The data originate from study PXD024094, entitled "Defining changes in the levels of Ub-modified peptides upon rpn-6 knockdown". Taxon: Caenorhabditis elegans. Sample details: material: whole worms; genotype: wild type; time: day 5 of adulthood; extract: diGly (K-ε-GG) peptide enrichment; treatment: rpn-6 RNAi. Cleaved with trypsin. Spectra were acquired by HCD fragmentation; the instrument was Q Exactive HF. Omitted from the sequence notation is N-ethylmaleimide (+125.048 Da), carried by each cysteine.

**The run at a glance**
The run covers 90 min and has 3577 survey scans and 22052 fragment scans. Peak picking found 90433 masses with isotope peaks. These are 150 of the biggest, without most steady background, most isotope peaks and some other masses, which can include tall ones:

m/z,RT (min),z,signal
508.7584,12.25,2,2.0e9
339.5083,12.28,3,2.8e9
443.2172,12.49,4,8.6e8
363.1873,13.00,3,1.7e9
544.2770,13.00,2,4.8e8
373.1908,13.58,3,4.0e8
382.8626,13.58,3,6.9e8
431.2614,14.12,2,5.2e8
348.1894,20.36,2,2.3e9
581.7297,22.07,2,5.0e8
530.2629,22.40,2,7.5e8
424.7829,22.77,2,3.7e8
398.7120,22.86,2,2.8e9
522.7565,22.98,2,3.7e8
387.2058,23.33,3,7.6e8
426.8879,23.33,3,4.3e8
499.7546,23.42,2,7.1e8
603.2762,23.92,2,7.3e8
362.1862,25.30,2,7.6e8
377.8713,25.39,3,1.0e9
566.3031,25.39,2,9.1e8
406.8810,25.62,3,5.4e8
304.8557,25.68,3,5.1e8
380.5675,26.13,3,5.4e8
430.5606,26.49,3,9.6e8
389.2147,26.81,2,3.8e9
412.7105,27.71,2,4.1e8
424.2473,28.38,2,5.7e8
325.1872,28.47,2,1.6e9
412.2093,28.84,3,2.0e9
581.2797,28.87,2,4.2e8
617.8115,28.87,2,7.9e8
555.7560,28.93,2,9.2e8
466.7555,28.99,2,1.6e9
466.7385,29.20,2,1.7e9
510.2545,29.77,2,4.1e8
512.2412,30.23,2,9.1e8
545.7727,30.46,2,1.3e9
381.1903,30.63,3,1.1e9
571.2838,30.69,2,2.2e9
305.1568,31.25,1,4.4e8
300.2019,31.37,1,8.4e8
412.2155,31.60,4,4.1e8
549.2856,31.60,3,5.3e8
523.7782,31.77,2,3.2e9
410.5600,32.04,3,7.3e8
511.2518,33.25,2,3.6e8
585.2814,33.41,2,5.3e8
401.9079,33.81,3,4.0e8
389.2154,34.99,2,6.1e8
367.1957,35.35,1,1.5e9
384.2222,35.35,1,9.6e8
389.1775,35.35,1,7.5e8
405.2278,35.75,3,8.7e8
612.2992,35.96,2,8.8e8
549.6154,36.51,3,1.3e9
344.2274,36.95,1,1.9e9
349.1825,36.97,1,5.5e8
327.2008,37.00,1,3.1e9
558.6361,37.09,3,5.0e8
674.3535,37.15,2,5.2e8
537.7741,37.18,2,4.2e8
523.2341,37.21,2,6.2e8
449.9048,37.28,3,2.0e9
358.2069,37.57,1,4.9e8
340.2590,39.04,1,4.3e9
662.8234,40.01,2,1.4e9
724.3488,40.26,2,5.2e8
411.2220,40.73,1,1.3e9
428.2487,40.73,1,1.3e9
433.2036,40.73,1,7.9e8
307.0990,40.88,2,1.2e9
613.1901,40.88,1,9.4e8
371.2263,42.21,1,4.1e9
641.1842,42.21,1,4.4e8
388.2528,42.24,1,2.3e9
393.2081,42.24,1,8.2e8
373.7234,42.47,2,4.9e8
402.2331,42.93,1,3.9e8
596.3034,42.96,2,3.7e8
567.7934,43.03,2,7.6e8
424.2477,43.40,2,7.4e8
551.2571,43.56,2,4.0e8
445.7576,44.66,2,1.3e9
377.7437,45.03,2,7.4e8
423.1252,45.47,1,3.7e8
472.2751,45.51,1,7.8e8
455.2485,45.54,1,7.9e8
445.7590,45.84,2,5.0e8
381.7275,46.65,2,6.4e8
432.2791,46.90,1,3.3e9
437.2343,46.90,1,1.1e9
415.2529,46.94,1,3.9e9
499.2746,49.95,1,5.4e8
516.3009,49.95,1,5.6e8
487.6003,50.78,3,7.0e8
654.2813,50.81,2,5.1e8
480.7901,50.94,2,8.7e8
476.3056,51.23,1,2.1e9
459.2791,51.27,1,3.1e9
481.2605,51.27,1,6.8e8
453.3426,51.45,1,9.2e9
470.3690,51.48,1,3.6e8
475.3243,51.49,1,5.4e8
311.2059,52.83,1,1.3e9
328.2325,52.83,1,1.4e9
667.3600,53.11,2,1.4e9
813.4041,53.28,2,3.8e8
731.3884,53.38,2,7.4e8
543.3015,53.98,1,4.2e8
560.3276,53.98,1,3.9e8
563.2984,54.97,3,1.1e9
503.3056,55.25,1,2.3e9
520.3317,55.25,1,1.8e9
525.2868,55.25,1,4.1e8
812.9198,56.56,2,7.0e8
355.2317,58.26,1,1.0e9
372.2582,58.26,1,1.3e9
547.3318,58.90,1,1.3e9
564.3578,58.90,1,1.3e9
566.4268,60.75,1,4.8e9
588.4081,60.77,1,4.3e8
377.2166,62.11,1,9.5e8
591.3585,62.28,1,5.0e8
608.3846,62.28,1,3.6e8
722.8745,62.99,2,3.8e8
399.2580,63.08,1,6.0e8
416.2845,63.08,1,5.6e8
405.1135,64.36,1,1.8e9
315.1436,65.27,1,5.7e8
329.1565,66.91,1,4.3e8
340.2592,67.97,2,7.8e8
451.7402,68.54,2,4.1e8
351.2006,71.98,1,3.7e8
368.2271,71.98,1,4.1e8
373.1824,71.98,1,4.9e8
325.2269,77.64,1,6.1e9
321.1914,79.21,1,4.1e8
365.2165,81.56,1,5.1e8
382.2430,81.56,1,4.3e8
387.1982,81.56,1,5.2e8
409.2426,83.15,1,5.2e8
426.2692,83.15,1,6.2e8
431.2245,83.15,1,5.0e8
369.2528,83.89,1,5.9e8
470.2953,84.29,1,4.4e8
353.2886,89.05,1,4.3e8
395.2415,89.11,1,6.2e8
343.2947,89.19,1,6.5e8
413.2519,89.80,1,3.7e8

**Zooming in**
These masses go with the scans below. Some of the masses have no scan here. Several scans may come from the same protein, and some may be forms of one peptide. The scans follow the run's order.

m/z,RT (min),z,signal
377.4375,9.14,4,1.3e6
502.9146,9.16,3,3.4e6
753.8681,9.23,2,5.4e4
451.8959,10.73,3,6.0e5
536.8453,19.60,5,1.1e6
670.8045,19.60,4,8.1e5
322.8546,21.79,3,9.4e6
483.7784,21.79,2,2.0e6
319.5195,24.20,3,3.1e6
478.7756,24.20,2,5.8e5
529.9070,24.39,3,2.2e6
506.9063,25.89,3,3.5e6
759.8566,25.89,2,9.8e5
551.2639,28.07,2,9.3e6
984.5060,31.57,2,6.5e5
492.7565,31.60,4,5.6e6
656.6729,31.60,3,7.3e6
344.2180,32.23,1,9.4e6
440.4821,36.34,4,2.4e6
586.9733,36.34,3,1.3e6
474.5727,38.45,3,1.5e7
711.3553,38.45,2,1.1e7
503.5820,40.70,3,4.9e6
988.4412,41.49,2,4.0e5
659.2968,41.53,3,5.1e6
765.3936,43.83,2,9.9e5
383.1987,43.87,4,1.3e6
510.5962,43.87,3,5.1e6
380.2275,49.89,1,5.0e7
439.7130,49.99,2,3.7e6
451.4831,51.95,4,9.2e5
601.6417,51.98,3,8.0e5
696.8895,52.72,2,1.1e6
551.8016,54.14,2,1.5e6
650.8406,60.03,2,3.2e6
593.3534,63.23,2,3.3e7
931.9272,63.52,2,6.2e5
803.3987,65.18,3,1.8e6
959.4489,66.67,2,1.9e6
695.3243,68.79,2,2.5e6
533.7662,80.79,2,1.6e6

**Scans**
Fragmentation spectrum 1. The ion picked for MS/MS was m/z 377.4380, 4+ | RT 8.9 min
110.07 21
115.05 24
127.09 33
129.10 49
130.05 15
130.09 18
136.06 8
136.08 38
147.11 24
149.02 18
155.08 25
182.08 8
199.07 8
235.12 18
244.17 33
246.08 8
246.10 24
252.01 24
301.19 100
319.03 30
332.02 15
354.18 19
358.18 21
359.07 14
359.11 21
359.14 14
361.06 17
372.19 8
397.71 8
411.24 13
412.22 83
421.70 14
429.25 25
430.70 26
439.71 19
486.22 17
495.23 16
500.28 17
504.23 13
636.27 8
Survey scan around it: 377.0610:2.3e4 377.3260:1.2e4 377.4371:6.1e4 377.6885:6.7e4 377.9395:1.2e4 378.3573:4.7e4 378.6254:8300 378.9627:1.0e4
Fragment assignments: {"147.11": "y1 +K", "244.17": "y2 +P", "301.19": "y3 +G", "429.25": "y4 +Q", "500.28": "y5 +A", "372.19": "b2 +EK[GG]", "439.71": "b7++", "504.23": "b8++ +E", "129.10": "y1-H2O", "130.09": "y1-NH3", "411.24": "y4-H2O", "412.22": "y4-NH3", "354.18": "b2-H2O", "430.70": "b7-H2O++", "495.23": "b8-H2O++", "127.09": "int(GP-CO)", "155.08": "int(GP)", "235.12": "int(PH)", "636.27": "int(PHQGSE)", "110.07": "imm. H"}
Putative IDs:
1) EK[GG]PHQGSEAQGPK (confidence 0.99)
Source protein: Coiled-coil domain-containing protein 86 (CELE_F53B2.8, Q95QF1)

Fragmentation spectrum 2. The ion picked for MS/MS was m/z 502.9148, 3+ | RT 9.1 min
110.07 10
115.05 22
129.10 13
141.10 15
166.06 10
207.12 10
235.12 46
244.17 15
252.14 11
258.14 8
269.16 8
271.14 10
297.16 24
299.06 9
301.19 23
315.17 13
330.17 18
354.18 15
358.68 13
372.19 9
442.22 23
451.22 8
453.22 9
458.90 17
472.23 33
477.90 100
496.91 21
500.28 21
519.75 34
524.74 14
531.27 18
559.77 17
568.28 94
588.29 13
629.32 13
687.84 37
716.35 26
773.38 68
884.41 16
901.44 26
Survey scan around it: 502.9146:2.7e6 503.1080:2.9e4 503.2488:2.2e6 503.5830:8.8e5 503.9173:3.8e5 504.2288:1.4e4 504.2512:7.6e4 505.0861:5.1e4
Same neutral mass as scan 1, at another charge and at about the same time. Recurring here: scan 1's b2, y2, y3 and y5.
Fragment assignments: {"244.17": "y2 +PK", "301.19": "y3 +G", "500.28": "y5 +AQ", "629.32": "y6 +E", "315.17": "y6++", "716.35": "y7 +S", "773.38": "y8 +G", "901.44": "y9 +Q", "451.22": "y9++", "519.75": "y10++ +H", "568.28": "y11++ +P", "372.19": "b2 +EK[GG]", "129.10": "y1-H2O", "884.41": "y9-NH3", "442.22": "y9-H2O++", "559.77": "y11-NH3++", "354.18": "b2-H2O", "588.29": "b4-H2O", "496.91": "parent-H2O+++", "207.12": "int(PH-CO)", "235.12": "int(PH)", "110.07": "imm. H"}
Putative IDs:
1) EK[GG]PHQGSEAQGPK (confidence 0.99)
Source protein: Coiled-coil domain-containing protein 86 (CELE_F53B2.8, Q95QF1)

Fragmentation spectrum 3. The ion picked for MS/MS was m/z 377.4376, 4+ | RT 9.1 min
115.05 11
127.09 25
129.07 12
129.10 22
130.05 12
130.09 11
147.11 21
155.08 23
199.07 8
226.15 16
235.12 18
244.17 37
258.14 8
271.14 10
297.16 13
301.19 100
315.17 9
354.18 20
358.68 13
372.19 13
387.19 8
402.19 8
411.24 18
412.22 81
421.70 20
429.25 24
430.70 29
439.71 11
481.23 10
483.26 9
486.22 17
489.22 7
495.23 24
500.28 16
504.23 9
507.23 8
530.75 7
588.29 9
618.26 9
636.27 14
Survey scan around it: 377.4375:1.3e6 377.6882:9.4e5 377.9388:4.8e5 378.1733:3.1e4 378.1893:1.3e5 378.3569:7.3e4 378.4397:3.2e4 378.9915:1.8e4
The same neutral mass as scan 2, in a different charge state and at about the same time. The peaks in common include that scan's b2, y2, y3, y5 and y6++.
Fragment assignments: {"147.11": "y1 +K", "244.17": "y2 +P", "301.19": "y3 +G", "429.25": "y4 +Q", "500.28": "y5 +A", "315.17": "y6++ +E", "372.19": "b2 +EK[GG]", "439.71": "b7++", "504.23": "b8++ +E", "129.10": "y1-H2O", "130.09": "y1-NH3", "226.15": "y2-H2O", "411.24": "y4-H2O", "412.22": "y4-NH3", "483.26": "y5-NH3", "354.18": "b2-H2O", "588.29": "b4-H2O", "430.70": "b7-H2O++", "495.23": "b8-H2O++", "530.75": "b9-H2O++", "127.09": "int(GP-CO)", "155.08": "int(GP)", "235.12": "int(PH)", "507.23": "int(PHQGS)", "636.27": "int(PHQGSE)"}
Putative IDs:
1) EK[GG]PHQGSEAQGPK (confidence 0.99)
Source protein: Coiled-coil domain-containing protein 86 (CELE_F53B2.8, Q95QF1)

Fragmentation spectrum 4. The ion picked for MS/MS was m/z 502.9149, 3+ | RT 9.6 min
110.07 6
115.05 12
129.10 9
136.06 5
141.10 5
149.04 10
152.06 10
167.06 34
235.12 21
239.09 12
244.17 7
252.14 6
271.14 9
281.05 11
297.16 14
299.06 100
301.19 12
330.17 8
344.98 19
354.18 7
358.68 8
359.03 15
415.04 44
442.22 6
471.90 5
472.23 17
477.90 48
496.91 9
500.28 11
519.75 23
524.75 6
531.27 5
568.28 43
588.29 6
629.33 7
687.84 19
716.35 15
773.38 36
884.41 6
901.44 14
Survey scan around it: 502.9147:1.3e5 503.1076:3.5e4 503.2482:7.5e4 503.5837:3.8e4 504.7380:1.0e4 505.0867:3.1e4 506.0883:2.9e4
The same neutral mass as scan 1, at another charge. The peaks in common include scan 1's y2, y3 and y5.
Fragment assignments: {"244.17": "y2 +PK", "301.19": "y3 +G", "500.28": "y5 +AQ", "629.33": "y6 +E", "716.35": "y7 +S", "358.68": "y7++", "773.38": "y8 +G", "901.44": "y9 +Q", "519.75": "y10++ +H", "568.28": "y11++ +P", "129.10": "y1-H2O", "884.41": "y9-NH3", "442.22": "y9-H2O++", "354.18": "b2-H2O", "588.29": "b4-H2O", "496.91": "parent-H2O+++", "110.07": "imm. H"}
Putative IDs:
1) EK[GG]PHQGSEAQGPK (confidence 0.99)
Source protein: Coiled-coil domain-containing protein 86 (CELE_F53B2.8, Q95QF1)

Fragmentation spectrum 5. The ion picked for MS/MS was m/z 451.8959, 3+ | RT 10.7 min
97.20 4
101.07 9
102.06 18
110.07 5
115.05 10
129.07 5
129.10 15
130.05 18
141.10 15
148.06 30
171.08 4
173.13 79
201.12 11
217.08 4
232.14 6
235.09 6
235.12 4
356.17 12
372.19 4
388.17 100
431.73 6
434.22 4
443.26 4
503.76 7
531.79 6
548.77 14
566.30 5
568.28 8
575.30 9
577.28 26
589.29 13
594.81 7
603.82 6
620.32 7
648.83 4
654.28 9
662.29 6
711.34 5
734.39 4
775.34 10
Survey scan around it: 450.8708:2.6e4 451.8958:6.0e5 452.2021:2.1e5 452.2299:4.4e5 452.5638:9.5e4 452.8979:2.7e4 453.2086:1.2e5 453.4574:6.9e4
Fragment assignments: {"148.06": "y1 +E", "235.09": "y2 +S", "654.28": "y6", "577.28": "y9++ +K[GG]EK", "201.12": "b2 +SI", "443.26": "b3 +K[GG]", "531.79": "b8++", "603.82": "b10++ +GS", "130.05": "y1-H2O", "217.08": "y2-H2O", "568.28": "y9-H2O++", "594.81": "b10-H2O++", "173.13": "a2", "235.12": "int(PH)", "372.19": "int(K[GG]E)", "101.07": "imm. Q", "102.06": "imm. E", "110.07": "imm. H"}
Putative IDs:
1) SIK[GG]EKPHQGSE (confidence 0.85)
2) SIKEK[GG]PHQGSE (confidence 0.10)
Source protein: Coiled-coil domain-containing protein 86 (CELE_F53B2.8, Q95QF1)

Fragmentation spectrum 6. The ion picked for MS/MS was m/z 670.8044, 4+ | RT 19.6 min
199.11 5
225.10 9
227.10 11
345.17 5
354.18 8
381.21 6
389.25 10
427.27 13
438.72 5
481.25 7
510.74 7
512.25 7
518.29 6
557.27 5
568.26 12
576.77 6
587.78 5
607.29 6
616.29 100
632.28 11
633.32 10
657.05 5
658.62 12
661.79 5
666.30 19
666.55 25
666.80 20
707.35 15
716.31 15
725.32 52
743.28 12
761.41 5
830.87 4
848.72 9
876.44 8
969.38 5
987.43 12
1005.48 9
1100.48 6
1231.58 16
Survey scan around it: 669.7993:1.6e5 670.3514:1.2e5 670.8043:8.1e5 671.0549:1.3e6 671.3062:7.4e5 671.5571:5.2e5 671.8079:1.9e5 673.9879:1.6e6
Fragment assignments: {"389.25": "y2 +K[GG]K", "518.29": "y3 +E", "633.32": "y4 +D", "761.41": "y5 +K", "381.21": "y5++", "876.44": "y6 +D", "438.72": "y6++", "1005.48": "y7 +E", "1231.58": "y9 +PE", "616.29": "y9++", "830.87": "y13++", "987.43": "y16++ +PSE", "658.62": "y16+++", "1100.48": "y18++ +PE", "225.10": "b2 +HS", "481.25": "b4 +QK", "707.35": "b6 +PE", "354.18": "b6++", "510.74": "b9++ +PSE", "568.26": "b10++ +D", "632.28": "b11++ +Q", "725.32": "b13++ +AD", "607.29": "y9-H2O++", "345.17": "b6-H2O++", "716.31": "b13-H2O++", "666.30": "parent-H2O++++", "666.55": "parent-NH3++++", "199.11": "int(PE-CO)", "227.10": "int(PE)", "666.80": "parent-NH3++++ iso1"}
Putative IDs:
1) HSQKPEPSEDQADPEEDKDEK[GG]K (confidence 0.99)
Source protein: Chromobox protein homolog hpl-2 (hpl-2, G5EDE2)

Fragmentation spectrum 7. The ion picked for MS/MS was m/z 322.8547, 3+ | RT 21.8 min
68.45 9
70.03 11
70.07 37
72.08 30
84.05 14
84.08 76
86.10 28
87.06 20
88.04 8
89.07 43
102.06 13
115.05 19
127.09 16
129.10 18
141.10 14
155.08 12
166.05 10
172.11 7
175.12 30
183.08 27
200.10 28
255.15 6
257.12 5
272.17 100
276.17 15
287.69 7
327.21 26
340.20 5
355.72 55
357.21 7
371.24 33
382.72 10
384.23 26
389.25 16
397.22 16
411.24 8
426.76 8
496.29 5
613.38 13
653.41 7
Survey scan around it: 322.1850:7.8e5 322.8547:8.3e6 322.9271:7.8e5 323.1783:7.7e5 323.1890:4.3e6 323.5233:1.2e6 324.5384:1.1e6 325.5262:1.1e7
Fragment assignments: {"175.12": "y1 +R", "272.17": "y2 +P", "371.24": "y3 +V", "613.38": "y4 +K[GG]", "355.72": "y5++ +P", "384.23": "y6++ +G", "200.10": "b2 +AQ", "257.12": "b3 +G", "255.15": "y2-NH3", "183.08": "b2-NH3", "172.11": "a2", "127.09": "int(GP-CO)", "155.08": "int(GP)", "340.20": "int(PK[GG])", "397.22": "int(GPK[GG])", "496.29": "int(GPK[GG]V)", "70.07": "imm. P", "72.08": "imm. V", "84.05": "imm. Q-NH3"}
Putative IDs:
1) AQGPK[GG]VPR (confidence 0.99)
Source protein: Coiled-coil domain-containing protein 86 (CELE_F53B2.8, Q95QF1)

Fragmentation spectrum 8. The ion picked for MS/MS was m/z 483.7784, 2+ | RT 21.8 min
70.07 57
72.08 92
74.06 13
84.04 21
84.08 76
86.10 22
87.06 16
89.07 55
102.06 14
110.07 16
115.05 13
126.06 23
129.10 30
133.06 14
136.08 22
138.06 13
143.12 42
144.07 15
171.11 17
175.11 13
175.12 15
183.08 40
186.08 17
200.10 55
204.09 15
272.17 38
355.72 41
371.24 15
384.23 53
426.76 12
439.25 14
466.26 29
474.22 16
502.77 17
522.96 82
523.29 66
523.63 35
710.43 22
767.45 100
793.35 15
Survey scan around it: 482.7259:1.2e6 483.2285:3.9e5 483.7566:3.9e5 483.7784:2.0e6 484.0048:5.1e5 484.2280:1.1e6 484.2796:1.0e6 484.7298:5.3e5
Same neutral mass as scan 7, in a different charge state and at about the same time. Shared peaks include that scan's b2, y1, y2, y3, y5++ and y6++.
Fragment assignments: {"175.12": "y1 +R", "272.17": "y2 +P", "371.24": "y3 +V", "710.43": "y5 +PK[GG]", "355.72": "y5++", "767.45": "y6 +G", "384.23": "y6++", "200.10": "b2 +AQ", "183.08": "b2-NH3", "70.07": "imm. P", "72.08": "imm. V", "84.04": "imm. Q-NH3"}
Putative IDs:
1) AQGPK[GG]VPR (confidence 0.99)
Source protein: Coiled-coil domain-containing protein 86 (CELE_F53B2.8, Q95QF1)

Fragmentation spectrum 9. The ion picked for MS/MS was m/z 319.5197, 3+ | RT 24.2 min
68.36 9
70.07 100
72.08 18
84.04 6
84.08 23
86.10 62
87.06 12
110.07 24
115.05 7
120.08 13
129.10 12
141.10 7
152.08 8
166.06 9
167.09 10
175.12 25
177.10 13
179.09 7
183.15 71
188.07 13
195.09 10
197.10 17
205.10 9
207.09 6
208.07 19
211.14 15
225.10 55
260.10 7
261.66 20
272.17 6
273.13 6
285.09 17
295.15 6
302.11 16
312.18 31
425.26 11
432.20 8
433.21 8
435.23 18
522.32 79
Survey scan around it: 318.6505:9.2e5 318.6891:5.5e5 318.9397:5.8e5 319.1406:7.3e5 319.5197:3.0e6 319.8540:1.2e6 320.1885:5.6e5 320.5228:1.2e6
Fragment assignments: {"175.12": "y1 +R", "312.18": "y2 +H", "425.26": "y3 +I", "522.32": "y4 +P", "261.66": "y4++", "225.10": "b2 +SH", "435.23": "b4 +PI", "295.15": "y2-NH3", "207.09": "b2-H2O", "197.10": "a2", "183.15": "int(PI-CO)", "211.14": "int(PI)", "70.07": "imm. P", "86.10": "imm. L/I", "110.07": "imm. H"}
Putative IDs:
1) SHPIPIHR (confidence 0.99)
Source protein: LITAF domain-containing protein (CELE_Y87G2A.19, Q56VY4)

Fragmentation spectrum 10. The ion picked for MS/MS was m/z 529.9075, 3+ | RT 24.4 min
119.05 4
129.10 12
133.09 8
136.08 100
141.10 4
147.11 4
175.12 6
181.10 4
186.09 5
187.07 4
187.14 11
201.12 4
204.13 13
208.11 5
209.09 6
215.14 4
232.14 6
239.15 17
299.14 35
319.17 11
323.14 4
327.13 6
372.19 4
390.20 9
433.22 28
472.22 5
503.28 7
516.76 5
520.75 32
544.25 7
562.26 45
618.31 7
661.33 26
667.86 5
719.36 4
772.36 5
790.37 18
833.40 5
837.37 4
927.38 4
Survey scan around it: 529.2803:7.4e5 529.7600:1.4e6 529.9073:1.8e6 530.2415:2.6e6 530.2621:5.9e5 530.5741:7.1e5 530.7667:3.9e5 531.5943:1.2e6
Fragment assignments: {"175.12": "y1 +R", "232.14": "y2 +G", "319.17": "y3 +S", "433.22": "y4 +N", "562.26": "y5 +E", "661.33": "y6 +V", "790.37": "y7 +E", "516.76": "y8++ +K[GG]", "327.13": "b2 +YY", "927.38": "b6", "208.11": "y4-H2O++", "544.25": "y5-H2O", "772.36": "y7-H2O", "299.14": "a2", "372.19": "int(K[GG]E)", "472.22": "int(DNK[GG])", "136.08": "imm. Y"}
Putative IDs:
1) YYDNK[GG]EVENSGR (confidence 0.99)
Source protein: Disorganized muscle protein 1 (dim-1, Q18066)

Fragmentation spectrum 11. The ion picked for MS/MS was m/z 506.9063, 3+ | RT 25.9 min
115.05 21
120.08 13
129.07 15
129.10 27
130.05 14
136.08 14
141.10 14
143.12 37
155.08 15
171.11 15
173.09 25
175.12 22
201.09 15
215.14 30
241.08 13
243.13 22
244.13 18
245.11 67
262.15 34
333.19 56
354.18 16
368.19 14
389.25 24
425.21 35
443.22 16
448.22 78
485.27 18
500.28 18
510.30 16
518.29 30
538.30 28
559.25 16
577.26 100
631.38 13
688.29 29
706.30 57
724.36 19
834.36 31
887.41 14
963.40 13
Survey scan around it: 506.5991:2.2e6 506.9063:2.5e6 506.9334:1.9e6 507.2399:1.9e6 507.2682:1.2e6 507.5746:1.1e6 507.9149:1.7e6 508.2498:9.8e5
Fragment assignments: {"175.12": "y1 +R", "262.15": "y2 +S", "333.19": "y3 +A", "448.22": "y4 +D", "577.26": "y5 +E", "706.30": "y6 +E", "834.36": "y8 +GA", "963.40": "y9 +E", "201.09": "b2 +EA", "443.22": "b3 +K[GG]", "559.25": "y5-H2O", "688.29": "y6-H2O", "425.21": "b3-H2O", "538.30": "b4-H2O", "724.36": "b6-H2O", "173.09": "a2", "129.07": "int(GA)", "215.14": "int(IE-CO)", "243.13": "int(IE)", "485.27": "int(K[GG]IE)"}
Putative IDs:
1) EAK[GG]IEGAEEDASR (confidence 0.99)
Source protein: Heat shock protein 90 (hsp-90, Q18688)

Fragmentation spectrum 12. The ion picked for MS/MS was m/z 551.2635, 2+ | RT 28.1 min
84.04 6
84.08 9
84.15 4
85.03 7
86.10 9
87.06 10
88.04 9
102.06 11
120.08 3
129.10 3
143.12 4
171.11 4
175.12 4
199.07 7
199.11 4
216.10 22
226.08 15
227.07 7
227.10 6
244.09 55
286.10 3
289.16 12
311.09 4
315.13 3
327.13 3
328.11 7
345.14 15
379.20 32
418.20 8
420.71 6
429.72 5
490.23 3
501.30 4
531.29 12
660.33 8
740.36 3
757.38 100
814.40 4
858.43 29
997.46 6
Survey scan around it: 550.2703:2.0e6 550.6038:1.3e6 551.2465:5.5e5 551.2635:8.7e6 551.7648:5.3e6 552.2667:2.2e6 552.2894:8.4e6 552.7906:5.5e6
Fragment assignments: {"175.12": "y1 +R", "289.16": "y2 +N", "418.20": "y3 +E", "531.29": "y4 +I", "660.33": "y5 +E", "757.38": "y6 +P", "379.20": "y6++", "858.43": "y7 +T", "429.72": "y7++", "244.09": "b2 +NE", "345.14": "b3 +T", "740.36": "y6-NH3", "420.71": "y7-H2O++", "226.08": "b2-H2O", "227.07": "b2-NH3", "327.13": "b3-H2O", "328.11": "b3-NH3", "87.06": "a1", "216.10": "a2", "171.11": "int(TP-CO)", "199.11": "int(TP)", "227.10": "int(PE)", "84.04": "imm. E-H2O", "86.10": "imm. L/I", "102.06": "imm. E"}
Putative IDs:
1) NETPEIENR (confidence 0.99)
Source protein: ATP synthase subunit d, mitochondrial (atp-5, Q17763)

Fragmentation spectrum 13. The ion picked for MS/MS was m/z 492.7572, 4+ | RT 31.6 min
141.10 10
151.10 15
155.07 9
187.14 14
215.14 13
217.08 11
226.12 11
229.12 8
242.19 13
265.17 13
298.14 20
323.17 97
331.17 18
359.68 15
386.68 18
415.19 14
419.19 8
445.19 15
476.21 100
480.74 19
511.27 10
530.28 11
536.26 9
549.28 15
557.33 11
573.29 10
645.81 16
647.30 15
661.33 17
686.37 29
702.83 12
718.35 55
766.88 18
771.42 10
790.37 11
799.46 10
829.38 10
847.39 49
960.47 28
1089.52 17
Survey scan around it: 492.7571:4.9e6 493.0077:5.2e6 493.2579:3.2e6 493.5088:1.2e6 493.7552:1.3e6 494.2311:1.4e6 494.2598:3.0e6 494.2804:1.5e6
Fragment assignments: {"661.33": "y5", "331.17": "y5++", "790.37": "y6 +E", "847.39": "y7 +G", "1089.52": "y8 +K[GG]", "386.68": "y6-H2O++", "829.38": "y7-H2O", "415.19": "y7-H2O++", "536.26": "y8-H2O++"}
Putative IDs:
1) GFWYLIVK[GG]GETEHFK (confidence 0.85)
2) anything else (confidence 0.15)
Source protein: Amino acid transporter (aat-9, Q9NA91)

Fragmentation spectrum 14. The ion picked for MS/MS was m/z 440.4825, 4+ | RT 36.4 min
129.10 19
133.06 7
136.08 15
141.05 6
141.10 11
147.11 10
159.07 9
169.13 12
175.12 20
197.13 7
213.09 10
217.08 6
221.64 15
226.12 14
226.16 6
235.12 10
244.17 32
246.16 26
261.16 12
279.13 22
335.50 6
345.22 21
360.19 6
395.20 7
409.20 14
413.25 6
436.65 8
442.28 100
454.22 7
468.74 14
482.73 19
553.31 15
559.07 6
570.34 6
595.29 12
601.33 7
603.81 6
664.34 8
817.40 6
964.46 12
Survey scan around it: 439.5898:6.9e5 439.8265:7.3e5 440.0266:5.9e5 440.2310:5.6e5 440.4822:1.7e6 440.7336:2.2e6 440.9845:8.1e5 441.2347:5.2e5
Fragment assignments: {"175.12": "y1 +R", "246.16": "y2 +A", "345.22": "y3 +V", "442.28": "y4 +P", "221.64": "y4++", "570.34": "y5 +Q", "213.09": "b2 +PD", "817.40": "b7", "409.20": "b7++", "964.46": "b8 +F", "482.73": "b8++", "595.29": "b10++ +PQ", "553.31": "y5-NH3", "169.13": "int(PV-CO)", "197.13": "int(PV)", "226.12": "int(PQ)", "235.12": "int(PH)"}
Putative IDs:
1) PDGK[GG]APHFPQQPVAR (confidence 0.99)
Source protein: Disorganized muscle protein 1 (dim-1, Q18066)

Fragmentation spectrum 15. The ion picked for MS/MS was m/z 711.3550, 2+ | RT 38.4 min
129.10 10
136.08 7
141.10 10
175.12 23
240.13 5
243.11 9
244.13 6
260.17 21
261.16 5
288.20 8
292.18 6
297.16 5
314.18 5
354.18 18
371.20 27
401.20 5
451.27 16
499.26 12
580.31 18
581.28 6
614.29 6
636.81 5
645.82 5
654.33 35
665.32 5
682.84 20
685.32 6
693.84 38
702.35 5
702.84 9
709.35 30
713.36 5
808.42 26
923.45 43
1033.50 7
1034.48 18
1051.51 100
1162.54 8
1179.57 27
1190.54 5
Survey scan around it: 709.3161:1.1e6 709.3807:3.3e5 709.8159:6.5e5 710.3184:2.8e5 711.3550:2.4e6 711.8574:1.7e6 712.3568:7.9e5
Fragment assignments: {"175.12": "y1 +R", "288.20": "y2 +I", "451.27": "y3 +Y", "580.31": "y4 +E", "709.35": "y5 +E", "808.42": "y6 +V", "923.45": "y7 +D", "1051.51": "y8 +Q", "1179.57": "y9 +Q", "371.20": "b2 +K[GG]Q", "499.26": "b3 +Q", "614.29": "b4 +D", "713.36": "b5 +V", "1033.50": "y8-H2O", "1034.48": "y8-NH3", "1162.54": "y9-NH3", "581.28": "y9-H2O++", "354.18": "b2-NH3", "702.35": "parent-H2O++", "702.84": "parent-NH3++", "136.08": "imm. Y"}
Putative IDs:
1) K[GG]QQDVEEYIR (confidence 0.99)
Source protein: Ubiquitin carboxyl-terminal hydrolase (usp-5, A0A8D9I6U5)

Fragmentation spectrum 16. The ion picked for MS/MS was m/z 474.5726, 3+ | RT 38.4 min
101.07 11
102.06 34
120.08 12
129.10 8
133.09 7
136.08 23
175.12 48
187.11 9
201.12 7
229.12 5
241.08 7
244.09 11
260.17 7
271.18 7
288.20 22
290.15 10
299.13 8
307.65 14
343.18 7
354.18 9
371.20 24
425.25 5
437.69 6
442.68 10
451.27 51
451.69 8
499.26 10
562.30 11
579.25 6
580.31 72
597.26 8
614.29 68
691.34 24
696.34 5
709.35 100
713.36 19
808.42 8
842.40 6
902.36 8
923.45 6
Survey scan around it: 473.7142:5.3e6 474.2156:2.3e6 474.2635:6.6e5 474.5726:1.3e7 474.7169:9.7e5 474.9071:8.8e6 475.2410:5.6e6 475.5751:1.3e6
Same neutral mass as scan 15, at another charge and at about the same time. The peaks in common include that scan's b5, y1, y2, y3, y4, y5, y6 and y7.
Fragment assignments: {"175.12": "y1 +R", "288.20": "y2 +I", "451.27": "y3 +Y", "580.31": "y4 +E", "709.35": "y5 +E", "808.42": "y6 +V", "923.45": "y7 +D", "371.20": "b2 +K[GG]Q", "499.26": "b3 +Q", "614.29": "b4 +D", "307.65": "b4++", "713.36": "b5 +V", "842.40": "b6 +E", "271.18": "y2-NH3", "562.30": "y4-H2O", "691.34": "y5-H2O", "354.18": "b2-NH3", "597.26": "b4-NH3", "299.13": "b4-NH3++", "696.34": "b5-NH3", "201.12": "int(VE-CO)", "229.12": "int(VE)", "244.09": "int(QD)", "101.07": "imm. Q", "102.06": "imm. E", "136.08": "imm. Y"}
Putative IDs:
1) K[GG]QQDVEEYIR (confidence 0.99)
Source protein: Ubiquitin carboxyl-terminal hydrolase (usp-5, A0A8D9I6U5)

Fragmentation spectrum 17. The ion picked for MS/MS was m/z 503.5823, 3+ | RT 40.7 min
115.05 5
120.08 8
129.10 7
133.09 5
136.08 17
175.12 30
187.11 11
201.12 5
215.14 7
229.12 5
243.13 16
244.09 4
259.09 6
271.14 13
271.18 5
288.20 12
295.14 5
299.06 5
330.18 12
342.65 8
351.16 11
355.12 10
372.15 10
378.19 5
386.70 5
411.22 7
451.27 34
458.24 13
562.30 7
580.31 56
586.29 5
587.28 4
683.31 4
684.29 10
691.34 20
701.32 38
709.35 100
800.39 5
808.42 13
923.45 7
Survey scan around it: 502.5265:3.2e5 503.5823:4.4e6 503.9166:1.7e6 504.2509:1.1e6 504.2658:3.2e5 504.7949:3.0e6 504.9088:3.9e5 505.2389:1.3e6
Relative to scan 16, this peptide measures about 87.03 Da heavier. Shared peaks include that scan's y1, y2, y3, y4, y5, y6 and y7. Moved by the same mass, divided by the ion's charge: that scan's b2 to 458.24 (b3 here), b3 to 586.29 (b4 here), b4 to 701.32 (b5 here), b4++ to 351.16 (b5++ here), b5 to 800.39 (b6 here).
Fragment assignments: {"175.12": "y1 +R", "288.20": "y2 +I", "451.27": "y3 +Y", "580.31": "y4 +E", "709.35": "y5 +E", "808.42": "y6 +V", "923.45": "y7 +D", "330.18": "b2 +SK[GG]", "458.24": "b3 +Q", "586.29": "b4 +Q", "701.32": "b5 +D", "351.16": "b5++", "800.39": "b6 +V", "271.18": "y2-NH3", "562.30": "y4-H2O", "691.34": "y5-H2O", "683.31": "b5-H2O", "684.29": "b5-NH3", "342.65": "b5-NH3++", "201.12": "int(VE-CO)", "229.12": "int(VE)", "244.09": "int(QD)", "259.09": "int(EE)", "372.15": "int(QQD)", "136.08": "imm. Y"}
Putative IDs:
1) SK[GG]QQDVEEYIR (confidence 0.99)
Source protein: Ubiquitin carboxyl-terminal hydrolase (usp-5, A0A8D9I6U5)

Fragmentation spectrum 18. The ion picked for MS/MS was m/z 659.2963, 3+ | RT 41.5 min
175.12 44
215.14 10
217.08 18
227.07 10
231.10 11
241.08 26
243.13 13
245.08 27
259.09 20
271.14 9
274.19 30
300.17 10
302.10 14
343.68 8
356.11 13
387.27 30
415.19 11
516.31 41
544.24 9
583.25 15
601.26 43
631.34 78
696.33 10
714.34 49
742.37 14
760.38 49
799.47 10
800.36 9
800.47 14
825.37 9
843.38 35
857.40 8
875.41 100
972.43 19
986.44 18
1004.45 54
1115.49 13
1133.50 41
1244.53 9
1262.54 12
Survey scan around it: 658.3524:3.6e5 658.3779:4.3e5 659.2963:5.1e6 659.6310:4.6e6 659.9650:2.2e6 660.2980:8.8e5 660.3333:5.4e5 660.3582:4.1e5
Fragment assignments: {"175.12": "y1 +R", "274.19": "y2 +V", "387.27": "y3 +L", "516.31": "y4 +E", "631.34": "y5 +D", "760.38": "y6 +E", "875.41": "y7 +D", "1004.45": "y8 +E", "1133.50": "y9 +E", "1262.54": "y10 +E", "300.17": "b2 +GK[GG]", "415.19": "b3 +D", "601.26": "b5 +GE", "714.34": "b6 +I", "843.38": "b7 +E", "972.43": "b8 +E", "742.37": "y6-H2O", "857.40": "y7-H2O", "986.44": "y8-H2O", "1115.49": "y9-H2O", "1244.53": "y10-H2O", "583.25": "b5-H2O", "696.33": "b6-H2O", "825.37": "b7-H2O", "215.14": "int(EI-CO)", "217.08": "int(ED-CO)", "227.07": "int(ED-H2O)", "231.10": "int(EE-CO)", "241.08": "int(EE-H2O)", "243.13": "int(EI)", "245.08": "int(ED)", "259.09": "int(EE)", "302.10": "int(DGE)", "544.24": "int(K[GG]DGE)"}
Putative IDs:
1) GK[GG]DGEIEEEDEDELVR (confidence 0.99)
Source protein: Uncharacterized protein B0464.6 (B0464.6, Q03564)

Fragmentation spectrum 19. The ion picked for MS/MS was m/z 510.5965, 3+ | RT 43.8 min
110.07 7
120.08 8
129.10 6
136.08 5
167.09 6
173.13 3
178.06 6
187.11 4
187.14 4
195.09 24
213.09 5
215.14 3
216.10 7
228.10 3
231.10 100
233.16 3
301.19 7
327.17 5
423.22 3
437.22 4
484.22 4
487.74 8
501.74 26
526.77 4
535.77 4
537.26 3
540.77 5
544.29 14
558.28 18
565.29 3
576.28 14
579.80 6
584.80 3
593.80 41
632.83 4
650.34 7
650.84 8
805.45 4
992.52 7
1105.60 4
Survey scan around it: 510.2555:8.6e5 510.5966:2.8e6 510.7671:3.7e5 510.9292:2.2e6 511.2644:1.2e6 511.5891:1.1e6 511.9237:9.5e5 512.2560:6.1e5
Fragment assignments: {"231.10": "y2 +PD", "195.09": "b2 +GH", "437.22": "b7++", "501.74": "b8++ +E", "558.28": "b9++ +I", "593.80": "b10++ +A", "650.34": "b11++ +L", "213.09": "y2-H2O", "584.80": "b10-H2O++", "167.09": "a2", "110.07": "imm. H", "650.84": "b11++ iso1"}
Putative IDs:
1) GHGK[GG]LEHEIALPD (confidence 0.99)
Source protein: Ubiquitin carboxyl-terminal hydrolase (usp-5, A0A8D9I6U5)

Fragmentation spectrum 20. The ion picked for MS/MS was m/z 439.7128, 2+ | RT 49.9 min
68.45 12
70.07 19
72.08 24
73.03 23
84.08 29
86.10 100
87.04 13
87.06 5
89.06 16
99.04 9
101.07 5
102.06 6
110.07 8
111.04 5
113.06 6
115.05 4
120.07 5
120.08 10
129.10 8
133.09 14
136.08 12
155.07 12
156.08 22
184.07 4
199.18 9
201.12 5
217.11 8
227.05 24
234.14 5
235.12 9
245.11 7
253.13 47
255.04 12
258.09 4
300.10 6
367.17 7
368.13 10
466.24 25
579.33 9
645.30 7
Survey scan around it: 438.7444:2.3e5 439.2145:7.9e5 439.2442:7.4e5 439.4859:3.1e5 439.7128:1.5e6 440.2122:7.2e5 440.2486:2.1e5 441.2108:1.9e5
Fragment assignments: {"156.08": "y1 +H", "253.13": "y2 +P", "367.17": "y3 +N", "466.24": "y4 +V", "579.33": "y5 +I", "300.10": "b2 +CA", "235.12": "y2-H2O", "70.07": "imm. P", "72.08": "imm. V", "86.10": "imm. L/I", "87.06": "imm. N", "110.07": "imm. H"}
Putative IDs:
1) CAIVNPH (confidence 0.99)
Source protein: Disorganized muscle protein 1 (dim-1, Q18066)

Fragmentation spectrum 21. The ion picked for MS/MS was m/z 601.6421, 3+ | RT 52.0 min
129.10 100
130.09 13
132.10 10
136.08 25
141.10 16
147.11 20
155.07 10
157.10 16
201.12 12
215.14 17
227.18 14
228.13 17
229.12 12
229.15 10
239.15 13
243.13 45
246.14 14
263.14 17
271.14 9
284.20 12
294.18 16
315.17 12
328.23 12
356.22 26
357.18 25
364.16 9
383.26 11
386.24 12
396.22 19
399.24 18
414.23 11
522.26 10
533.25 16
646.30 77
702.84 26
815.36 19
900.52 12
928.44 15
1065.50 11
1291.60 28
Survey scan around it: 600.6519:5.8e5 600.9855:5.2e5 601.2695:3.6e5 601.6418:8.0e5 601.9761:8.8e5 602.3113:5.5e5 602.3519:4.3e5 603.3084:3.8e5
Fragment assignments: {"147.11": "y1 +K", "294.18": "y2 +F", "815.36": "y6", "928.44": "y7 +I", "1065.50": "y8 +H", "533.25": "y8++", "1291.60": "y10 +PE", "646.30": "y10++", "702.84": "y11++ +I", "157.10": "b2 +GV", "399.24": "b3 +K[GG]", "130.09": "y1-NH3", "129.10": "a2", "228.13": "int(IN)", "364.16": "int(PEH)", "136.08": "imm. Y"}
Putative IDs:
1) GVK[GG]IPEHINDEYFK (confidence 0.99)
Source protein: Large ribosomal subunit protein eL6 (rpl-6, P47991)

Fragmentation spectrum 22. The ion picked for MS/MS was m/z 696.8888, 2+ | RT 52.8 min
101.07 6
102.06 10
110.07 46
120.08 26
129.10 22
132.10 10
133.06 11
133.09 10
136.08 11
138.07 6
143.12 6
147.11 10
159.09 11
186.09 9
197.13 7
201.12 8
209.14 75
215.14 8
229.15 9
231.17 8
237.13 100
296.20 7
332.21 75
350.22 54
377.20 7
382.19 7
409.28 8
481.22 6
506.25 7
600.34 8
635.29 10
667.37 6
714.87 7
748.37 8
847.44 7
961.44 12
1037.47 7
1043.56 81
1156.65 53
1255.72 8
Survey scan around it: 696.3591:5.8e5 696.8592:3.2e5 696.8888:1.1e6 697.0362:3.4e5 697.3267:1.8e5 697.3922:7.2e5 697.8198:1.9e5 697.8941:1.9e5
Fragment assignments: {"147.11": "y1 +K", "377.20": "y3 +TE", "506.25": "y4 +E", "635.29": "y5 +E", "748.37": "y6 +I", "847.44": "y7 +V", "1043.56": "y9 +PV", "1156.65": "y10 +I", "1255.72": "y11 +V", "237.13": "b2 +HV", "350.22": "b3 +I", "129.10": "y1-H2O", "332.21": "b3-H2O", "209.14": "a2", "197.13": "int(PV)", "296.20": "int(PVV)", "409.28": "int(VIPV)", "667.37": "int(PVVIEE)", "102.06": "imm. E", "110.07": "imm. H"}
Putative IDs:
1) HVIPVVIEETEK (confidence 0.99)
Source protein: 63 kDa sperm flagellar membrane protein (CELE_ZC247.1, G5EBP5)

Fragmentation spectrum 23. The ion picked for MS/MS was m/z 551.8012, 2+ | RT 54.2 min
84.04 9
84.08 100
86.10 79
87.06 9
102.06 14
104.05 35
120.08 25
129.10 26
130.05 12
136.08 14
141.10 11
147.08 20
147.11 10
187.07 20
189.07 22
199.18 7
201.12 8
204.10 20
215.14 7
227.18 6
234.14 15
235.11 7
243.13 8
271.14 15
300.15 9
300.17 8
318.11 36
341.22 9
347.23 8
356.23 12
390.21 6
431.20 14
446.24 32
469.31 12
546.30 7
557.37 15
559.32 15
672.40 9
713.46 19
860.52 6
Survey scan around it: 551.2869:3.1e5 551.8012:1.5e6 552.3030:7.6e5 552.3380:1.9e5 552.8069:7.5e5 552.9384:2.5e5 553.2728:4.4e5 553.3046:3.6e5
Fragment assignments: {"147.08": "y1 +Q", "204.10": "y2 +G", "446.24": "y3 +K[GG]", "559.32": "y4 +L", "672.40": "y5 +L", "189.07": "b2 +MG", "318.11": "b3 +E", "431.20": "b4 +L", "130.05": "y1-NH3", "187.07": "y2-NH3", "199.18": "int(LL-CO)", "215.14": "int(EL-CO)", "227.18": "int(LL)", "243.13": "int(EL)", "356.23": "int(LK[GG])", "469.31": "int(LLK[GG])", "84.04": "imm. E-H2O", "86.10": "imm. L/I", "102.06": "imm. E", "104.05": "imm. M"}
Putative IDs:
1) MGELLLK[GG]GQ (confidence 0.99)
Source protein: Sjogren's syndrome/scleroderma autoantigen 1 (Autoantigen p27) (CELE_Y39A1A.3, G5EEN7)

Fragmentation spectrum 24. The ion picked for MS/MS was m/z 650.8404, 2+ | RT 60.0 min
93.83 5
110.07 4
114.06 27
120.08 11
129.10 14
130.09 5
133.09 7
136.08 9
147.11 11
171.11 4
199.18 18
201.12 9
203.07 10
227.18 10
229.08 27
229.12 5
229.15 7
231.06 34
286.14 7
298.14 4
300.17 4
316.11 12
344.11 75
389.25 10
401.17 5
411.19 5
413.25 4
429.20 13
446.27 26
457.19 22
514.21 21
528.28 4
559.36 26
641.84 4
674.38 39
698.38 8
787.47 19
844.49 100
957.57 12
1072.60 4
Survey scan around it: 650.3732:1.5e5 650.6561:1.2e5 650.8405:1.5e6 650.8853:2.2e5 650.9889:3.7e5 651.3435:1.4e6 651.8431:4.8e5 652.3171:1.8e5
Fragment assignments: {"147.11": "y1 +K", "389.25": "y2 +K[GG]", "446.27": "y3 +G", "559.36": "y4 +L", "674.38": "y5 +D", "787.47": "y6 +L", "844.49": "y7 +G", "957.57": "y8 +L", "1072.60": "y9 +D", "114.06": "b1 +[Acetyl]-A", "229.08": "b2 +D", "344.11": "b3 +D", "457.19": "b4 +L", "514.21": "b5 +G", "129.10": "y1-H2O", "130.09": "y1-NH3", "316.11": "a3", "429.20": "a4", "641.84": "parent-H2O++", "171.11": "int(LG)", "201.12": "int(DL-CO)", "203.07": "int(DD-CO)", "229.12": "int(DL)", "231.06": "int(DD)", "286.14": "int(DLG)", "300.17": "int(GK[GG])", "401.17": "int(DDLG)", "413.25": "int(LGK[GG])", "528.28": "int(DLGK[GG])"}
Putative IDs:
1) [Acetyl]-ADDLGLDLGK[GG]K (confidence 0.99)
Source protein: Eukaryotic translation initiation factor 2 subunit 2 (eif-2beta, Q21230)

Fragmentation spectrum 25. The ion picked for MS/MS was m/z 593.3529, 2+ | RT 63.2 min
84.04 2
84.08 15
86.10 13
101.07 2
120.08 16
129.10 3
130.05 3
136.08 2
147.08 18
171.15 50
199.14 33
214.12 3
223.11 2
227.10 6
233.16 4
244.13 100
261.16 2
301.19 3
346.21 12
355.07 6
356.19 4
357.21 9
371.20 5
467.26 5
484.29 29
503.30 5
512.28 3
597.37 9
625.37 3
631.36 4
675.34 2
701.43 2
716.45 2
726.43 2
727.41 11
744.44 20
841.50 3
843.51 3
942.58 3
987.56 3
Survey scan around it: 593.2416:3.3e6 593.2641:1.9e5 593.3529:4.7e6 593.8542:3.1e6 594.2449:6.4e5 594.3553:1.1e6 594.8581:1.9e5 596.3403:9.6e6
Fragment assignments: {"147.08": "y1 +Q", "244.13": "y2 +P", "357.21": "y3 +L", "727.41": "y5 +K[GG]Q", "987.56": "y7 +FL", "199.14": "b2 +VV", "346.21": "b3 +F", "701.43": "b5 +LK[GG]", "942.58": "b7 +QL", "130.05": "y1-NH3", "227.10": "y2-NH3", "467.26": "y4-H2O", "171.15": "a2", "233.16": "int(FL-CO)", "261.16": "int(FL)", "371.20": "int(K[GG]Q)", "484.29": "int(LK[GG]Q)", "503.30": "int(FLK[GG])", "597.37": "int(LK[GG]QL)", "631.36": "int(FLK[GG]Q)", "84.04": "imm. Q-NH3", "86.10": "imm. L/I", "101.07": "imm. Q", "120.08": "imm. F"}
Putative IDs:
1) VVFLK[GG]QLPQ (confidence 0.99)
Source protein: Large ribosomal subunit protein eL6 (rpl-6, P47991)

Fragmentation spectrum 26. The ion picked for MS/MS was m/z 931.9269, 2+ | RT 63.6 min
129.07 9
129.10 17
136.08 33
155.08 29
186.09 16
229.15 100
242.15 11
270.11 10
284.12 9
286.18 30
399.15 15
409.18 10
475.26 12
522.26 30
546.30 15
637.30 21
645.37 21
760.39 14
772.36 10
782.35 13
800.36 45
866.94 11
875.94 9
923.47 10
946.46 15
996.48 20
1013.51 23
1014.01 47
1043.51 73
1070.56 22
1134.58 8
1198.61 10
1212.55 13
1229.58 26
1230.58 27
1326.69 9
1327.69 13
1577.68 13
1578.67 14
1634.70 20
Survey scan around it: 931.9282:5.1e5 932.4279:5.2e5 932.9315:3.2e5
Fragment assignments: {"229.15": "y2 +PL", "286.18": "y3 +G", "409.18": "b4", "637.30": "b6 +LD", "800.36": "b7 +Y", "996.48": "b9 +PV", "1212.55": "b11 +SE", "1577.68": "b14 +SYD", "1634.70": "b15 +G", "782.35": "b7-H2O", "772.36": "a7", "155.08": "int(GP)", "270.11": "int(DGP)", "136.08": "imm. Y", "1578.67": "b14 iso1"}
Putative IDs:
1) SPSHLDYPVSESYDGPL (confidence 0.99)
Source protein: 63 kDa sperm flagellar membrane protein (CELE_ZC247.1, G5EBP5)

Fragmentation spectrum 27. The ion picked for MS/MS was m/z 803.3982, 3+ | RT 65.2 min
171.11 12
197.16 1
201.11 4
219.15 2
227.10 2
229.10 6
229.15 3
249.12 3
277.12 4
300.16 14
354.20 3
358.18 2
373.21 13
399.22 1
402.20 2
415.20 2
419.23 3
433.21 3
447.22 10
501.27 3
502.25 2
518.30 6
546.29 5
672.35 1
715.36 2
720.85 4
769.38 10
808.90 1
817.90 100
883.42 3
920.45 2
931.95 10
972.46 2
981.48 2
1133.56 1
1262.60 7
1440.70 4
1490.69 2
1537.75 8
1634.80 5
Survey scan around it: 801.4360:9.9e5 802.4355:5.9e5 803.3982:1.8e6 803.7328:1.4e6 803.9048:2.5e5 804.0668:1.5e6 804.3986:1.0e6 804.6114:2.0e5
Fragment assignments: {"373.21": "y3 +PEK", "502.25": "y4 +E", "715.36": "y6 +NV", "972.46": "y9 +AAD", "1440.70": "y12 +PEK[GG]", "720.85": "y12++", "1537.75": "y13 +P", "769.38": "y13++", "1634.80": "y14 +P", "817.90": "y14++", "883.42": "y15++ +M", "931.95": "y16++ +P", "981.48": "y17++ +V", "171.11": "b2 +GI", "300.16": "b3 +E", "447.22": "b4 +F", "546.29": "b5 +V", "808.90": "y14-H2O++", "419.23": "a4", "518.30": "a5", "201.11": "int(PM-CO)", "227.10": "int(PE)", "229.10": "int(PM)", "249.12": "int(EF-CO)", "277.12": "int(EF)"}
Putative IDs:
1) GIEFVPMPPPEK[GG]AADNVEPEK (confidence 0.99)
Source protein: Major facilitator superfamily (MFS) profile domain-containing protein (C46C2.2, Q18655)

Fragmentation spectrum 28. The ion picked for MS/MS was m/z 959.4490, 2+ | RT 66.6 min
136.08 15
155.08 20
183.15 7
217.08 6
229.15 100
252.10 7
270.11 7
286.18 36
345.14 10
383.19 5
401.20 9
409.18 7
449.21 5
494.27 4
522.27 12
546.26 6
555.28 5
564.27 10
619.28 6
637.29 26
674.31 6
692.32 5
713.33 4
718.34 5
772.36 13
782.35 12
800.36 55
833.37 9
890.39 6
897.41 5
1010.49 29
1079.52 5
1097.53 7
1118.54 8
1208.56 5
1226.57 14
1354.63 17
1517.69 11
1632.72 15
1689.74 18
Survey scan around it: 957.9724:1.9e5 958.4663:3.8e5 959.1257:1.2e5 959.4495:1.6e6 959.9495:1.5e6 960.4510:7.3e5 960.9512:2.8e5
Fragment assignments: {"229.15": "y2 +PL", "286.18": "y3 +G", "401.20": "y4 +D", "564.27": "y5 +Y", "692.32": "y6 +Q", "1118.54": "y10", "409.18": "b4", "522.27": "b5 +L", "637.29": "b6 +D", "800.36": "b7 +Y", "897.41": "b8 +P", "449.21": "b8++", "1010.49": "b9 +I", "1097.53": "b10 +S", "1226.57": "b11 +E", "1354.63": "b12 +Q", "1517.69": "b13 +Y", "1632.72": "b14 +D", "1689.74": "b15 +G", "383.19": "y4-H2O", "546.26": "y5-H2O", "674.31": "y6-H2O", "890.39": "y8-H2O", "619.28": "b6-H2O", "782.35": "b7-H2O", "1079.52": "b10-H2O", "1208.56": "b11-H2O", "494.27": "a5", "772.36": "a7", "155.08": "int(GP)", "217.08": "int(SE)", "270.11": "int(DGP)", "345.14": "int(SEQ)", "555.28": "int(PISEQ)", "713.33": "int(PSHLDY)", "718.34": "int(PISEQY)", "136.08": "imm. Y"}
Putative IDs:
1) SPSHLDYPISEQYDGPL (confidence 0.99)
Source protein: 63 kDa sperm flagellar membrane protein (CELE_ZC247.1, G5EBP5)

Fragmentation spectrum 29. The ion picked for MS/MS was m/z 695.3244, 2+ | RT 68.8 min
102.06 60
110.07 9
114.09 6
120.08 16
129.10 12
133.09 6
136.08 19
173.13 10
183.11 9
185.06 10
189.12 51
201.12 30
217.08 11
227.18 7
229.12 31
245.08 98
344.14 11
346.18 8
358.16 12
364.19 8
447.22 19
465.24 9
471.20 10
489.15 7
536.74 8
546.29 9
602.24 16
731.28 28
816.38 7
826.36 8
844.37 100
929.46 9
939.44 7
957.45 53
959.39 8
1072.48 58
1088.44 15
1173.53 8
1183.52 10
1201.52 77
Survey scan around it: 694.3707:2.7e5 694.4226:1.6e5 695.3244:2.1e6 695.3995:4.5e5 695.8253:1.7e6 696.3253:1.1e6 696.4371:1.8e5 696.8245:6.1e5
Fragment assignments: {"189.12": "y2 +VA", "471.20": "b2 +K[GG]C", "602.24": "b3 +M", "731.28": "b4 +E", "844.37": "b5 +L", "957.45": "b6 +I", "1072.48": "b7 +D", "536.74": "b7++", "1201.52": "b8 +E", "826.36": "b5-H2O", "939.44": "b6-H2O", "1183.52": "b8-H2O", "816.38": "a5", "929.46": "a6", "1173.53": "a8", "201.12": "int(ID-CO)", "217.08": "int(DE-CO)", "227.18": "int(LI)", "229.12": "int(ID)", "245.08": "int(DE)", "344.14": "int(DEV)", "358.16": "int(IDE)", "489.15": "int(CME)", "102.06": "imm. E"}
Putative IDs:
1) K[GG]CMELIDEVA (confidence 0.99)
Source protein: Heat shock protein 90 (hsp-90, Q18688)

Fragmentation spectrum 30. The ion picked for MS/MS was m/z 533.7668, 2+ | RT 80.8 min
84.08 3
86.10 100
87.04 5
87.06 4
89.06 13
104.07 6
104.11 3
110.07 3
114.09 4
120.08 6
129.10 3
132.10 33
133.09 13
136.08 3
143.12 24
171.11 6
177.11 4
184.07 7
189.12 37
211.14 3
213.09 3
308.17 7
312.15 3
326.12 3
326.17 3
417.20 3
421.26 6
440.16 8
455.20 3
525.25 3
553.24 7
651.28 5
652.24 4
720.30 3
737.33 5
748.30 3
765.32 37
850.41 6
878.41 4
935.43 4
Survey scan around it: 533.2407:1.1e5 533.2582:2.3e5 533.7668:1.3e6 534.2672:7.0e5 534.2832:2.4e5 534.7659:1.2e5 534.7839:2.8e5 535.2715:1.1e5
Fragment assignments: {"132.10": "y1 +L", "189.12": "y2 +G", "211.14": "b2 +IP", "326.17": "b3 +D", "651.28": "b5 +PC", "765.32": "b6 +N", "878.41": "b7 +I", "935.43": "b8 +G", "114.09": "y1-H2O", "171.11": "y2-H2O", "748.30": "b6-NH3", "737.33": "a6", "850.41": "a7", "525.25": "parent-NH3++", "213.09": "int(PD)", "326.12": "int(PC)", "440.16": "int(PCN)", "553.24": "int(PCNI)", "652.24": "int(PDPCN)", "86.10": "imm. L/I", "87.06": "imm. N"}
Putative IDs:
1) IPDPCNIGL (confidence 0.99)
Source protein: ATP synthase subunit d, mitochondrial (atp-5, Q17763)

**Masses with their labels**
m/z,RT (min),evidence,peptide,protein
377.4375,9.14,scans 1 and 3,EK[GG]PHQGSEAQGPK,Coiled-coil domain-containing protein 86 (Q95QF1)
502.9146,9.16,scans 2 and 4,EK[GG]PHQGSEAQGPK,Coiled-coil domain-containing protein 86 (Q95QF1)
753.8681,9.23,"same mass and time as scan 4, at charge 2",EK[GG]PHQGSEAQGPK,Coiled-coil domain-containing protein 86 (Q95QF1)
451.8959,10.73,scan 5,SIK[GG]EKPHQGSE (site uncertain),Coiled-coil domain-containing protein 86 (Q95QF1)
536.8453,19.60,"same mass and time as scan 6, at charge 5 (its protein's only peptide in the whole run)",HSQKPEPSEDQADPEEDKDEK[GG]K,hpl-2 (rests on one peptide)
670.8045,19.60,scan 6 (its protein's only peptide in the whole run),HSQKPEPSEDQADPEEDKDEK[GG]K,hpl-2 (rests on one peptide)
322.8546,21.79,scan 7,AQGPK[GG]VPR,Coiled-coil domain-containing protein 86 (Q95QF1)
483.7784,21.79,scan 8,AQGPK[GG]VPR,Coiled-coil domain-containing protein 86 (Q95QF1)
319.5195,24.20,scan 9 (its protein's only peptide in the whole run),SHPIPIHR,LITAF domain-containing protein (Q56VY4) (rests on one peptide)
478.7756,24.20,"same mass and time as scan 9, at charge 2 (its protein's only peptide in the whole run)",SHPIPIHR,LITAF domain-containing protein (Q56VY4) (rests on one peptide)
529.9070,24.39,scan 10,YYDNK[GG]EVENSGR,dim-1
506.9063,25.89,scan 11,EAK[GG]IEGAEEDASR,hsp-90
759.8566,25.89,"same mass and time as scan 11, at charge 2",EAK[GG]IEGAEEDASR,hsp-90
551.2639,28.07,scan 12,NETPEIENR,atp-5
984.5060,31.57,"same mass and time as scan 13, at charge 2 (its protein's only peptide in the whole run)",GFWYLIVK[GG]GETEHFK,aat-9 (rests on one peptide)
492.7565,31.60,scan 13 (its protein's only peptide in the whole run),GFWYLIVK[GG]GETEHFK,aat-9 (rests on one peptide)
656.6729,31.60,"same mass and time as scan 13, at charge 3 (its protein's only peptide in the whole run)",GFWYLIVK[GG]GETEHFK,aat-9 (rests on one peptide)
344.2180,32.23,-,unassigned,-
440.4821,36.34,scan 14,PDGK[GG]APHFPQQPVAR,dim-1
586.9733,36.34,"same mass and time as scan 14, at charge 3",PDGK[GG]APHFPQQPVAR,dim-1
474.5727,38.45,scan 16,K[GG]QQDVEEYIR,usp-5
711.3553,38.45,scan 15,K[GG]QQDVEEYIR,usp-5
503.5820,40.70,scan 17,SK[GG]QQDVEEYIR,usp-5
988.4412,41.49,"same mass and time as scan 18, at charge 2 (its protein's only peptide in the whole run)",GK[GG]DGEIEEEDEDELVR,B0464.6 (rests on one peptide)
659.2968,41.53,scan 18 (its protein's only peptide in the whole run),GK[GG]DGEIEEEDEDELVR,B0464.6 (rests on one peptide)
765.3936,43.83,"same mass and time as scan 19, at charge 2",GHGK[GG]LEHEIALPD,usp-5
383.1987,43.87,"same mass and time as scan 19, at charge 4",GHGK[GG]LEHEIALPD,usp-5
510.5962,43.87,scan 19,GHGK[GG]LEHEIALPD,usp-5
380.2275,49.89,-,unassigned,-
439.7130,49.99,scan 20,CAIVNPH,dim-1
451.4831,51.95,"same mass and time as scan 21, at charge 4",GVK[GG]IPEHINDEYFK,rpl-6
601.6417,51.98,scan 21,GVK[GG]IPEHINDEYFK,rpl-6
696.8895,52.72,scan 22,HVIPVVIEETEK,63 kDa sperm flagellar membrane protein (G5EBP5)
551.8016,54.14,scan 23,MGELLLK[GG]GQ,Sjogren's syndrome/scleroderma autoantigen 1 (Autoantigen p27) (G5EEN7)
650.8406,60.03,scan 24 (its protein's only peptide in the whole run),[Acetyl]-ADDLGLDLGK[GG]K,eif-2beta (rests on one peptide)
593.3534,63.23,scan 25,VVFLK[GG]QLPQ,rpl-6
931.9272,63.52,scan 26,SPSHLDYPVSESYDGPL,63 kDa sperm flagellar membrane protein (G5EBP5)
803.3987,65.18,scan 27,GIEFVPMPPPEK[GG]AADNVEPEK,C46C2.2
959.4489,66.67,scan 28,SPSHLDYPISEQYDGPL,63 kDa sperm flagellar membrane protein (G5EBP5)
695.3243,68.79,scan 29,K[GG]CMELIDEVA,hsp-90
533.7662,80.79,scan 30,IPDPCNIGL,atp-5

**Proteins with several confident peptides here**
- Scans 1, 2, 3, 4, 5, 7 and 8: 3 peptides of Coiled-coil domain-containing protein 86 (CELE_F53B2.8, Q95QF1). These scans cover residues 126-144 of its 184 residues.
- Scans 10, 14 and 20: 3 peptides of Disorganized muscle protein 1 (dim-1, Q18066). These scans cover residues 318-332, 356-367 and 399-405 of its 640 residues.
- Scans 11 and 29: 2 peptides of Heat shock protein 90 (hsp-90, Q18688). These scans cover residues 390-399 and 685-697 of its 702 residues.
- Scans 12 and 30: 2 peptides of ATP synthase subunit d, mitochondrial (atp-5, Q17763). These scans cover residues 158-175 of its 191 residues.
- Scans 15, 16, 17 and 19: 3 peptides of Ubiquitin carboxyl-terminal hydrolase (usp-5, A0A8D9I6U5). These scans cover residues 413-423 and 570-582 of its 791 residues.
- Scans 21 and 25: 2 peptides of Large ribosomal subunit protein eL6 (rpl-6, P47991). These scans cover residues 89-97 and 133-146 of its 217 residues.
- Scans 22, 26 and 28: 3 peptides of 63 kDa sperm flagellar membrane protein (CELE_ZC247.1, G5EBP5). These scans cover residues 390-406, 439-450 and 2303-2319 of its 4389 residues.